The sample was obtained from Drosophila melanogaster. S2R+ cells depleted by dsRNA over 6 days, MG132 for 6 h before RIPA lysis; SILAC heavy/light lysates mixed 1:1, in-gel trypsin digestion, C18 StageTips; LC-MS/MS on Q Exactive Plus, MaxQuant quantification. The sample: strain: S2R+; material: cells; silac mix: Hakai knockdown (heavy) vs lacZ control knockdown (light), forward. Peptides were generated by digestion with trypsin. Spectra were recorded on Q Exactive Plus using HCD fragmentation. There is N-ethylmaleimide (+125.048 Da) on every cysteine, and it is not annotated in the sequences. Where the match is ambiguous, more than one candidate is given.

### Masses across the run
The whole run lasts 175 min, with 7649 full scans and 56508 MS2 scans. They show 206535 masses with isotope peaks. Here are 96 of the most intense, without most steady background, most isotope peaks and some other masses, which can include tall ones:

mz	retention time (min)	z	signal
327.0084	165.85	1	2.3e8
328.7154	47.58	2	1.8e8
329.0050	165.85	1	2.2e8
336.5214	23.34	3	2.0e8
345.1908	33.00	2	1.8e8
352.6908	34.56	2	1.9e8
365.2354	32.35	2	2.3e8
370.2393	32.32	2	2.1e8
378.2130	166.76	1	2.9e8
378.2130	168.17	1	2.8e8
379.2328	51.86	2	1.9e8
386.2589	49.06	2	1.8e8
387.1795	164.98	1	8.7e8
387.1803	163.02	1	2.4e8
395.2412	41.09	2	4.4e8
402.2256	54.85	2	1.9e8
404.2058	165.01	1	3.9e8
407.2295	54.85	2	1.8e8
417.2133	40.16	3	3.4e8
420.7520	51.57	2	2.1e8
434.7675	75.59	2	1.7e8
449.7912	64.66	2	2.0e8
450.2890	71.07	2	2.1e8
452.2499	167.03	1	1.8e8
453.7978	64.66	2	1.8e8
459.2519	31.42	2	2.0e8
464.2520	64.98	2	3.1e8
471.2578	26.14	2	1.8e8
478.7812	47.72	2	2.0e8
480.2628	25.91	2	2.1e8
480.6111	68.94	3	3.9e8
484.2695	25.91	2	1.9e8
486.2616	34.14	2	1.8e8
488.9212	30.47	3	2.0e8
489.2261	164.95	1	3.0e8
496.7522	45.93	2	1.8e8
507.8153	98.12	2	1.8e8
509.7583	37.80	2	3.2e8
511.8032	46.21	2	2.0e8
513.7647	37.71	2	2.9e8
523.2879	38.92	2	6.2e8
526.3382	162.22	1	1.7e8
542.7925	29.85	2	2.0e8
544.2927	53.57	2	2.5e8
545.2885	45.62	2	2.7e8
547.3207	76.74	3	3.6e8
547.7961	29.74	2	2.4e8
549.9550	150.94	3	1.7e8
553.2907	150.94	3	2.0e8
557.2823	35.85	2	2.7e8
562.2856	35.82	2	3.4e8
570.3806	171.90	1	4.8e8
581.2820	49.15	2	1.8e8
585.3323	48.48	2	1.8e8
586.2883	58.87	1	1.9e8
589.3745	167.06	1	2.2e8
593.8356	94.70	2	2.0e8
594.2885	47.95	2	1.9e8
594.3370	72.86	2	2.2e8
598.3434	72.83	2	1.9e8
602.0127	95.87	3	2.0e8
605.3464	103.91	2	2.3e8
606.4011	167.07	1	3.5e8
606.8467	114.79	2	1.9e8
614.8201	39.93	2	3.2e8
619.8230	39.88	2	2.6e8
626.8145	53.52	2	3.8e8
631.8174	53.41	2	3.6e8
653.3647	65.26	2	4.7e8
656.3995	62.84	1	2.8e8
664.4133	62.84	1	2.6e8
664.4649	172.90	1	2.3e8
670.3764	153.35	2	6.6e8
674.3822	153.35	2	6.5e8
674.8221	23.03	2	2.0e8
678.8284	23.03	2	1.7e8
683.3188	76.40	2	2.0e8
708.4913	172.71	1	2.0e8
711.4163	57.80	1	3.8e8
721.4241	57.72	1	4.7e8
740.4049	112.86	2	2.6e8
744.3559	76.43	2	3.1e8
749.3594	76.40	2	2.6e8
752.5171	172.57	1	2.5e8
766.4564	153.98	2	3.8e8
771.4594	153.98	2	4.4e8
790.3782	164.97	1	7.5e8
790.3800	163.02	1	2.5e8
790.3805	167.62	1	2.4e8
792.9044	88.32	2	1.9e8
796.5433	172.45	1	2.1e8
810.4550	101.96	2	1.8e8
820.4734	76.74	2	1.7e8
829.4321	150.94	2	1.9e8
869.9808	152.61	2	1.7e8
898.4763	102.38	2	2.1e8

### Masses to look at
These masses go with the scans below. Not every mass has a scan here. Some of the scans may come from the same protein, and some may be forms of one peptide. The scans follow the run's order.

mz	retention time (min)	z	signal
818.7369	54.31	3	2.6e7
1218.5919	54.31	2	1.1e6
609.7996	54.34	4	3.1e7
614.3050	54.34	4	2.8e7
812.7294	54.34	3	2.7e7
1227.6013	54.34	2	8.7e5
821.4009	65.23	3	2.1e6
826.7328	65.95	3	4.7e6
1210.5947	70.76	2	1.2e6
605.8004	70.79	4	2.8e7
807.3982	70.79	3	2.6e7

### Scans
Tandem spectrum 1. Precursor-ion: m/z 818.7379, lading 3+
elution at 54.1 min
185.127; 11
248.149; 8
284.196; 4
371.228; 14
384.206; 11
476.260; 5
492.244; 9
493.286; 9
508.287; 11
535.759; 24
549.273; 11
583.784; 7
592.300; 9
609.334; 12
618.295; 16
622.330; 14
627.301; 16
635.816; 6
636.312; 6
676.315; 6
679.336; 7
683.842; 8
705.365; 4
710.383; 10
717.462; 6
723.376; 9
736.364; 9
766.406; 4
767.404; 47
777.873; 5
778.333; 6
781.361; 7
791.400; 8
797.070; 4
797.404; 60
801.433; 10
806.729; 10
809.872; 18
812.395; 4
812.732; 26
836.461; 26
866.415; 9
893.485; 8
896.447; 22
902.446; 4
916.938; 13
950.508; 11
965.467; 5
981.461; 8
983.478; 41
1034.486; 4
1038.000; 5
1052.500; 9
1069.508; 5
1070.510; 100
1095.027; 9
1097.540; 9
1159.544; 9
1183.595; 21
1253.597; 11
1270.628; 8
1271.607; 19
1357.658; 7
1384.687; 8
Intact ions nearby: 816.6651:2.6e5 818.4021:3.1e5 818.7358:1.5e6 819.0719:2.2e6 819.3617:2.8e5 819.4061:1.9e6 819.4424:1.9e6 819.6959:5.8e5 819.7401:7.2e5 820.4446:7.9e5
Suggested sequence: K[Label:13C(6)15N(2)]ENLETLGGM[Oxidation]SSISSEGTTHSVR[Label:13C(6)15N(4)]
Match probability: 0.99
Other possibilities: none close
Source protein: Fimbrin (Fim, O61604)
Fragment matches:
y1 185.127
b2-H2O 248.149
y2 284.196
y3 371.228
y7(2+) 384.206
b4-NH3 476.260
y9(2+) 492.244
b4 493.286
y4 508.287
y10(2+) 535.759
b10(2+) 549.273
b11-H2O(2+) 583.784
y11(2+) 592.300
y5 609.334
b5 622.330
b12-H2O(2+) 627.301
y12(2+) 635.816
b12(2+) 636.312
y13(2+) 679.336
b13-H2O(2+) 683.842
b6-H2O 705.365
y6 710.383
b6 723.376
b14(2+) 736.364
y7 767.404
y16-CH4SO(2+) 777.873
y15(2+) 781.361
prec-CH4SO(3+) 797.404
y16(2+) 809.872
prec-H2O(3+) 812.732
b7 836.461
y17(2+) 866.415
b8 893.485
y8 896.447
y18(2+) 916.938
b9 950.508
y9-H2O 965.467
y19(2+) 981.461
y9 983.478
y20(2+) 1038.000
y10-H2O 1052.500
y10 1070.510
y21(2+) 1095.027
b10 1097.540
y22(2+) 1159.544
y11 1183.595
b12-H2O 1253.597
y12 1270.628
b12 1271.607
y13 1357.658
b13 1384.687

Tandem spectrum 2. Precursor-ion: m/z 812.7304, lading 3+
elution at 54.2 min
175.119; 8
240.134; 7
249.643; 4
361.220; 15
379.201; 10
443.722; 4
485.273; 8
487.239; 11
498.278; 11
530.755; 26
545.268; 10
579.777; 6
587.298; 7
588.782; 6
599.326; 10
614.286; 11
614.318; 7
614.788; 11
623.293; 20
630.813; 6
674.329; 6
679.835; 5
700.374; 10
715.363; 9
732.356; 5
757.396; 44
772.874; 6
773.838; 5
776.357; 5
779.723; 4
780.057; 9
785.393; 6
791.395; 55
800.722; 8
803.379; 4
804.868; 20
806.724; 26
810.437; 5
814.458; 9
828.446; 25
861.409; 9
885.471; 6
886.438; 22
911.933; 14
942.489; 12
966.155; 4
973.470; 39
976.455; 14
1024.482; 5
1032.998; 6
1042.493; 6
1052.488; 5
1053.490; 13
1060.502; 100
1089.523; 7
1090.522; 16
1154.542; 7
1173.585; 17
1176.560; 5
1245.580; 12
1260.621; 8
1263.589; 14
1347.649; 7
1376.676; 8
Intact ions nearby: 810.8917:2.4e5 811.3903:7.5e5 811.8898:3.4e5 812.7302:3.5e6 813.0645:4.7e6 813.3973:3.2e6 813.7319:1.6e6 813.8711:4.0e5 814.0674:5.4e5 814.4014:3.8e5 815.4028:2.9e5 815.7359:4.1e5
Suggested sequence: KENLETLGGM[Oxidation]SSISSEGTTHSVR
Match probability: 0.99
Other possibilities: none close
Source protein: Fimbrin (Fim, O61604)
Fragment matches:
y1 175.119
b2-H2O 240.134
y4(2+) 249.643
y3 361.220
y7(2+) 379.201
y8(2+) 443.722
b4 485.273
y9(2+) 487.239
y4 498.278
y10(2+) 530.755
b10(2+) 545.268
b11-H2O(2+) 579.777
y11(2+) 587.298
b11(2+) 588.782
y5 599.326
b5 614.318
b12-H2O(2+) 623.293
y12(2+) 630.813
y13(2+) 674.329
b13-H2O(2+) 679.835
y6 700.374
b6 715.363
b14(2+) 732.356
y7 757.396
y16-CH4SO(2+) 772.874
y15(2+) 776.357
prec-CH4SO(3+) 791.395
y16(2+) 804.868
prec-H2O(3+) 806.724
b7-H2O 810.437
b7 828.446
y17(2+) 861.409
b8 885.471
y8 886.438
y18(2+) 911.933
b9 942.489
y9 973.470
y19(2+) 976.455
y20-NH3(2+) 1024.482
y20(2+) 1032.998
y10-H2O 1042.493
y10 1060.502
b10 1089.523
y22(2+) 1154.542
y11 1173.585
b11 1176.560
b12-H2O 1245.580
y12 1260.621
b12 1263.589
y13 1347.649
b13 1376.676

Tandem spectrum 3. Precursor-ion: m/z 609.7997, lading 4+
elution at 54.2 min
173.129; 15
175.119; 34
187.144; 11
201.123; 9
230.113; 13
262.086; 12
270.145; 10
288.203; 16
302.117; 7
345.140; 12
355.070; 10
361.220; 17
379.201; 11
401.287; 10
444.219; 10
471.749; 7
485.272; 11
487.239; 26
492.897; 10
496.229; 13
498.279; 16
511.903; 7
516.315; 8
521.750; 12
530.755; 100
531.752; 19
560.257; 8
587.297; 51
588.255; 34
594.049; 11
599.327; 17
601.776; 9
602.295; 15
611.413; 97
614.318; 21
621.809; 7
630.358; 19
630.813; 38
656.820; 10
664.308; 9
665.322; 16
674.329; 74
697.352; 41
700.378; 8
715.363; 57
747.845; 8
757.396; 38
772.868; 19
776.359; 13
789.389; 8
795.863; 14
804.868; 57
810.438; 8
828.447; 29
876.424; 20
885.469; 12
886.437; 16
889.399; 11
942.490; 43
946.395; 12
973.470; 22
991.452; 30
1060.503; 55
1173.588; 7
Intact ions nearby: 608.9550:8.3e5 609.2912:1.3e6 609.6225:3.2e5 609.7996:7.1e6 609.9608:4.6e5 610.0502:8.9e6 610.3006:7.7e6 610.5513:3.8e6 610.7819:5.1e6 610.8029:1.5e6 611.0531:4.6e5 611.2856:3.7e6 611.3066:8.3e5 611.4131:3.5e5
Same neutral mass as scan 2, at another charge and at about the same time. Recurring here: that scan's y10, y10(2+), y11, y11(2+), y12(2+), y13(2+), y15(2+) and y16(2+).
Suggested sequence: KENLETLGGM[Oxidation]SSISSEGTTHSVR
Match probability: 0.99
Other possibilities: none close
Source protein: Fimbrin (Fim, O61604)
Fragment matches:
internal-SI-CO 173.129
y1 175.119
internal-SI 201.123
internal-GGM[Oxidation] 262.086
y3 361.220
y7(2+) 379.201
b9(2+) 471.749
b4 485.272
y9(2+) 487.239
y4 498.279
y10-H2O(2+) 521.750
y10(2+) 530.755
y11(2+) 587.297
y5 599.327
b5 614.318
y12-H2O(2+) 621.809
y12(2+) 630.813
y13-H2O(2+) 665.322
y13(2+) 674.329
b6-H2O 697.352
y6 700.378
b6 715.363
y14(2+) 747.845
y7 757.396
y16-CH4SO(2+) 772.868
y15(2+) 776.359
y16-H2O(2+) 795.863
y16(2+) 804.868
b7-H2O 810.438
b7 828.447
b8 885.469
y8 886.437
b9 942.490
y9 973.470
y10 1060.503
y11 1173.588

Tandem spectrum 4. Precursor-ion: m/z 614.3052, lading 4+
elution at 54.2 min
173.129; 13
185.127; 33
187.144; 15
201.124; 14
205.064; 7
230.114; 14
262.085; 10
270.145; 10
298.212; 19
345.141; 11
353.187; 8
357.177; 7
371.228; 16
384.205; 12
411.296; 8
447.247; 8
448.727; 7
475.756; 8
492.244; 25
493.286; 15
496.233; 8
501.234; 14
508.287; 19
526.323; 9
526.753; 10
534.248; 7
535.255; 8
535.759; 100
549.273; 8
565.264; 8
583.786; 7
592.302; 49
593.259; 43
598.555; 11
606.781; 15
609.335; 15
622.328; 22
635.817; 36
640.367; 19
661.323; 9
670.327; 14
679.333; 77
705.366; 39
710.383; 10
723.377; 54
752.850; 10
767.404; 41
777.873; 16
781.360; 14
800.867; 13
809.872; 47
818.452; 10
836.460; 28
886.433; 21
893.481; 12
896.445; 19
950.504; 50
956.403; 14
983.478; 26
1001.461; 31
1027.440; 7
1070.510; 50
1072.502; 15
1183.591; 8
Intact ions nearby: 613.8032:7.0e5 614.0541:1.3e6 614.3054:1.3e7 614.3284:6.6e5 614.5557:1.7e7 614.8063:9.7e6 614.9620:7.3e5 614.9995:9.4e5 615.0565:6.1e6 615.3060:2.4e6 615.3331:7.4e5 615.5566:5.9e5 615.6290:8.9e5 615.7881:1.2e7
The same neutral mass as scan 1, in a different charge state and at about the same time. Recurring here: scan 1's y10, y10(2+), y11, y11(2+), y12(2+), y13(2+), y15(2+) and y16(2+).
Suggested sequence: K[Label:13C(6)15N(2)]ENLETLGGM[Oxidation]SSISSEGTTHSVR[Label:13C(6)15N(4)]
Match probability: 0.99
Other possibilities: none close
Source protein: Fimbrin (Fim, O61604)
Fragment matches:
internal-SI-CO 173.129
y1 185.127
internal-SI 201.124
internal-GM[Oxidation] 205.064
internal-GGM[Oxidation] 262.085
b6-H2O(2+) 353.187
internal-ENL 357.177
y3 371.228
y7(2+) 384.205
b8(2+) 447.247
y8(2+) 448.727
b9(2+) 475.756
y9(2+) 492.244
b4 493.286
y4 508.287
y10-H2O(2+) 526.753
y10(2+) 535.759
b10(2+) 549.273
b11-H2O(2+) 583.786
y11(2+) 592.302
y5 609.335
b5 622.328
y12(2+) 635.817
y13-H2O(2+) 670.327
y13(2+) 679.333
b6-H2O 705.366
y6 710.383
b6 723.377
y14(2+) 752.850
y7 767.404
y16-CH4SO(2+) 777.873
y15(2+) 781.360
y16-H2O(2+) 800.867
y16(2+) 809.872
b7-H2O 818.452
b7 836.460
b8 893.481
y8 896.445
b9 950.504
y9 983.478
y10 1070.510
y11 1183.591

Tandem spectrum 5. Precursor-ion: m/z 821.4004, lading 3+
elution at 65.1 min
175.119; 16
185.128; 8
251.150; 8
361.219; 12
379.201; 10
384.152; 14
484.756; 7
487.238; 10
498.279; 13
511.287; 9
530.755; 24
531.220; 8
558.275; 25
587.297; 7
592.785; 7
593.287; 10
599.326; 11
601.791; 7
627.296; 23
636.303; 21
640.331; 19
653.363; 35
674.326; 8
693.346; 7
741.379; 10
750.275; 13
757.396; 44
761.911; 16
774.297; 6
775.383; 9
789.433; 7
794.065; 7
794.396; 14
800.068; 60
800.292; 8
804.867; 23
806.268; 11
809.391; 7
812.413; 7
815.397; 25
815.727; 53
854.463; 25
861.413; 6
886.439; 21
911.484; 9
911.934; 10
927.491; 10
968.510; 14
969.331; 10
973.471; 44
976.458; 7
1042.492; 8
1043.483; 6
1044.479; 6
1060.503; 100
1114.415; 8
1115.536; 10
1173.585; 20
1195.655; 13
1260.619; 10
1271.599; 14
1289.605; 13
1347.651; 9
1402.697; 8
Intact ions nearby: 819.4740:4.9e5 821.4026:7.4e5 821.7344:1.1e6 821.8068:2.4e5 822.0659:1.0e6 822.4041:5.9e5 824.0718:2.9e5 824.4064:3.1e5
Relative to scan 3, this peptide measures about 26.01 Da heavier. Recurring here: that scan's y9, y9(2+), y10, y10(2+), y11, y11(2+), y13(2+) and y16(2+). Shifted by that mass: that scan's b4 to 511.287, b5 to 640.331, b6 to 741.379, b7 to 854.463, b8 to 911.484.
Suggested sequence: [Delta:H(2)C(2)]-KENLETLGGM[Oxidation]SSISSEGTTHSVR
Match probability: 0.75
Other possibilities: none close
Source protein: Fimbrin (Fim, O61604), if the peptide is right
Fragment matches:
y1 175.119
y3 361.219
y7(2+) 379.201
b9(2+) 484.756
y9(2+) 487.238
y4 498.279
b4 511.287
y10(2+) 530.755
b10(2+) 558.275
y11(2+) 587.297
b11-H2O(2+) 592.785
b11-H2O(2+) 13C 593.287
y5 599.326
b11(2+) 601.791
b12-H2O(2+) 636.303
b5 640.331
y13(2+) 674.326
b6 741.379
y7 757.396
prec-CH4SO(3+) 800.068
y16(2+) 804.867
prec-H2O(3+) 815.397
prec-NH3(3+) 815.727
b7 854.463
y17(2+) 861.413
y8 886.439
b8 911.484
y18(2+) 911.934
b9 968.510
y9 973.471
y19(2+) 976.458
y10-H2O 1042.492
y10-NH3 1043.483
y10-NH3 13C 1044.479
y10 1060.503
b10 1115.536
y11 1173.585
y12 1260.619
b12-H2O 1271.599
b12 1289.605
y13 1347.651
b13 1402.697

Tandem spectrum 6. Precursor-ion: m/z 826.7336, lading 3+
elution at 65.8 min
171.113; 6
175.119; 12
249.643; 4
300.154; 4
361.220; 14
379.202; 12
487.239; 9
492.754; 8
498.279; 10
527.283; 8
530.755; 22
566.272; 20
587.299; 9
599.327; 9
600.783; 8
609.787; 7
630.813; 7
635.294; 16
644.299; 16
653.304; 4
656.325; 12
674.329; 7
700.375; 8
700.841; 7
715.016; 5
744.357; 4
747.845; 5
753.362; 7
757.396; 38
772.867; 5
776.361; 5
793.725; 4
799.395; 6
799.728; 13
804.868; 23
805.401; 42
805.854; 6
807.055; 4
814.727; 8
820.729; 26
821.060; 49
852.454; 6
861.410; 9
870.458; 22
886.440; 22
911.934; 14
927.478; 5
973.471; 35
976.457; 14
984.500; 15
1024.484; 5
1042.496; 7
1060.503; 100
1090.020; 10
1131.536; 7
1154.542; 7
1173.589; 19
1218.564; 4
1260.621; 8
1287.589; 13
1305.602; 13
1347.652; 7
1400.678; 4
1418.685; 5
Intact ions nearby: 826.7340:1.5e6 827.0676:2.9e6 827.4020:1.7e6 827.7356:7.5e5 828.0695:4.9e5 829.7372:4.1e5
Compared with scan 3, this peptide measures about 42.01 Da heavier. Shared peaks include scan 3's y10(2+), y11, y11(2+), y12(2+), y13(2+), y14(2+), y15(2+) and y16(2+). Moved by the same mass: scan 3's b4 to 527.283, b5 to 656.325, b7 to 870.458, b8 to 927.478, b9 to 984.500.
Suggested sequence: [Acetyl]-KENLETLGGM[Oxidation]SSISSEGTTHSVR
Match probability: 0.90
Other possibilities: none close
Source protein: Fimbrin (Fim, O61604)
Fragment matches:
b1 171.113
y1 175.119
y4(2+) 249.643
b2 300.154
y3 361.220
y7(2+) 379.202
y9(2+) 487.239
b9(2+) 492.754
y4 498.279
b4 527.283
y10(2+) 530.755
b10(2+) 566.272
y11(2+) 587.299
y5 599.327
b11-H2O(2+) 600.783
b11(2+) 609.787
y12(2+) 630.813
b12-H2O(2+) 644.299
b12(2+) 653.304
b5 656.325
y13(2+) 674.329
y6 700.375
b13-H2O(2+) 700.841
b14-H2O(2+) 744.357
y14(2+) 747.845
b14(2+) 753.362
y7 757.396
y16-CH4SO(2+) 772.867
y15(2+) 776.361
y16(2+) 804.868
prec-CH4SO(3+) 805.401
prec-H2O(3+) 820.729
prec-NH3(3+) 821.060
b7-H2O 852.454
b7 870.458
y8 886.440
y18(2+) 911.934
b8 927.478
y9 973.471
y19(2+) 976.457
b9 984.500
y20-NH3(2+) 1024.484
y10-H2O 1042.496
y10 1060.503
y21(2+) 1090.020
b10 1131.536
y22(2+) 1154.542
y11 1173.589
b11 1218.564
y12 1260.621
b12-H2O 1287.589
b12 1305.602
y13 1347.652
b13-H2O 1400.678
b13 1418.685

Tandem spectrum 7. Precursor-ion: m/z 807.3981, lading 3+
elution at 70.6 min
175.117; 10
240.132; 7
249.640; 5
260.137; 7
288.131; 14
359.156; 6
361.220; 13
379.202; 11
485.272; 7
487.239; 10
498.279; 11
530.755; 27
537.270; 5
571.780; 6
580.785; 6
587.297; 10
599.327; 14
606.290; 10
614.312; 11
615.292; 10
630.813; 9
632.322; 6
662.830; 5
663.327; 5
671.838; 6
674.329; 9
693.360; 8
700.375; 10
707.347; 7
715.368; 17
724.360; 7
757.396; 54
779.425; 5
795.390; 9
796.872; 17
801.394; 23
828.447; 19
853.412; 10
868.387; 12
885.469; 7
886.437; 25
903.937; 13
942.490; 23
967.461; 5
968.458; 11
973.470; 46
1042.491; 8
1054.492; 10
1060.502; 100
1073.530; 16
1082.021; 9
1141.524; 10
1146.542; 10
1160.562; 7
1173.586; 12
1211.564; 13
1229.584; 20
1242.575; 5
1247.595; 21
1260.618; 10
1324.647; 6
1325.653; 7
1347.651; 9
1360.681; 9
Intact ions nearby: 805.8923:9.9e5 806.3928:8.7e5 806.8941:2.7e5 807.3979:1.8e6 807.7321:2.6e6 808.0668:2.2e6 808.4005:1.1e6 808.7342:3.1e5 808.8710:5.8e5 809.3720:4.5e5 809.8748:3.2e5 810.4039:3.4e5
Relative to scan 2, this peptide measures about 16.00 Da lighter. Shared peaks include scan 2's y10, y10(2+), y11, y11(2+), y12, y12(2+), y13 and y13(2+). Shifted by that mass, divided by the ion's charge: that scan's b10 to 1073.530, b10(2+) to 537.270, b11 to 1160.562, b11(2+) to 580.785, b12 to 1247.595.
Suggested sequence: KENLETLGGMSSISSEGTTHSVR
Match probability: 0.99
Other possibilities: none close
Source protein: Fimbrin (Fim, O61604)
Fragment matches:
y1 175.117
b2-H2O 240.132
y4(2+) 249.640
y3 361.220
y7(2+) 379.202
b4 485.272
y9(2+) 487.239
y4 498.279
y10(2+) 530.755
b10(2+) 537.270
b11-H2O(2+) 571.780
b11(2+) 580.785
y11(2+) 587.297
y5 599.327
b5 614.312
b12-H2O(2+) 615.292
y12(2+) 630.813
b13-H2O(2+) 671.838
y13(2+) 674.329
y6 700.375
b6 715.368
b14(2+) 724.360
y7 757.396
y16(2+) 796.872
prec-H2O(3+) 801.394
b7 828.447
y17(2+) 853.412
b8 885.469
y8 886.437
y18(2+) 903.937
b9 942.490
y19(2+) 968.458
y9 973.470
y10-H2O 1042.491
y10 1060.502
b10 1073.530
y21(2+) 1082.021
y22(2+) 1146.542
b11 1160.562
y11 1173.586
b12-H2O 1229.584
b12 1247.595
y12 1260.618
y13 1347.651
b13 1360.681

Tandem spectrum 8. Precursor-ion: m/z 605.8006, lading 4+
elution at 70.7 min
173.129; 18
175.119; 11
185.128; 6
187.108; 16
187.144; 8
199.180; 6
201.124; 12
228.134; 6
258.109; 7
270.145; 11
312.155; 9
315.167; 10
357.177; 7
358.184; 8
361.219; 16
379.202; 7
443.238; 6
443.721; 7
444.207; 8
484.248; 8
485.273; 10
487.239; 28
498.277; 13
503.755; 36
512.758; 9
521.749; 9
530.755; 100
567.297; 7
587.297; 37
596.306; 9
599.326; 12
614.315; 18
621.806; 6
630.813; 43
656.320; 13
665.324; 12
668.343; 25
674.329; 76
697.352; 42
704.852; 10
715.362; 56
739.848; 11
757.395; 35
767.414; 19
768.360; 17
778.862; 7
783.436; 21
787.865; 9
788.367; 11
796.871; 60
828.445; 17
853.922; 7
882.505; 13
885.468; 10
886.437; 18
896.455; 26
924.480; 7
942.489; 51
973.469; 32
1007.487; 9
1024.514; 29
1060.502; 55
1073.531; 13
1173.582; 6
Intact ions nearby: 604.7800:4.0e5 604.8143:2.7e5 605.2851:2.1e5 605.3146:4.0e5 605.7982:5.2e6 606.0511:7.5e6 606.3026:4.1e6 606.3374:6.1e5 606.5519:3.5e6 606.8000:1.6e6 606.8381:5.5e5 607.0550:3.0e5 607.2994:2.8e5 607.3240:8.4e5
Same neutral mass as scan 7, at another charge and at about the same time. Shared peaks include scan 7's y9(2+), y10, y10(2+), y11, y11(2+), y12(2+), y13(2+) and y16(2+).
Suggested sequence: KENLETLGGMSSISSEGTTHSVR
Match probability: 0.99
Other possibilities: none close
Source protein: Fimbrin (Fim, O61604)
Fragment matches:
internal-SI-CO 173.129
y1 175.119
internal-SV 187.108
internal-SI 201.124
internal-NL 228.134
internal-ENL 357.177
b6(2+) 358.184
y3 361.219
y7(2+) 379.202
b8(2+) 443.238
y8(2+) 443.721
b4 485.273
y9(2+) 487.239
y4 498.277
y10-H2O(2+) 521.749
y10(2+) 530.755
y11(2+) 587.297
b5-H2O 596.306
y5 599.326
b5 614.315
y12-H2O(2+) 621.806
y12(2+) 630.813
y13-H2O(2+) 665.324
y13(2+) 674.329
b6-H2O 697.352
b6 715.362
y14(2+) 739.848
y7 757.395
y15(2+) 768.360
y16-H2O(2+) 787.865
y16-H2O(2+) 13C 788.367
y16(2+) 796.871
b7 828.445
b8 885.468
y8 886.437
b9-H2O 924.480
b9 942.489
y9 973.469
y10 1060.502
b10 1073.531
y11 1173.582

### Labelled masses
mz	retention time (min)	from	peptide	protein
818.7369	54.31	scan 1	K[Label:13C(6)15N(2)]ENLETLGGM[Oxidation]SSISSEGTTHSVR[Label:13C(6)15N(4)]	Fim
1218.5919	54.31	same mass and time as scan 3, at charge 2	KENLETLGGM[Oxidation]SSISSEGTTHSVR	Fim
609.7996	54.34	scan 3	KENLETLGGM[Oxidation]SSISSEGTTHSVR	Fim
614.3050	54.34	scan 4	K[Label:13C(6)15N(2)]ENLETLGGM[Oxidation]SSISSEGTTHSVR[Label:13C(6)15N(4)]	Fim
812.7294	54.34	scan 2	KENLETLGGM[Oxidation]SSISSEGTTHSVR	Fim
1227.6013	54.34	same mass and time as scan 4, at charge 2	K[Label:13C(6)15N(2)]ENLETLGGM[Oxidation]SSISSEGTTHSVR[Label:13C(6)15N(4)]	Fim
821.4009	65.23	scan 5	[Delta:H(2)C(2)]-KENLETLGGM[Oxidation]SSISSEGTTHSVR (uncertain)	Fim, if the peptide is right
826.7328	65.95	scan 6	[Acetyl]-KENLETLGGM[Oxidation]SSISSEGTTHSVR	Fim
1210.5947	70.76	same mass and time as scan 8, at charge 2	KENLETLGGMSSISSEGTTHSVR	Fim
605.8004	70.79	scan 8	KENLETLGGMSSISSEGTTHSVR	Fim
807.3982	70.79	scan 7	KENLETLGGMSSISSEGTTHSVR	Fim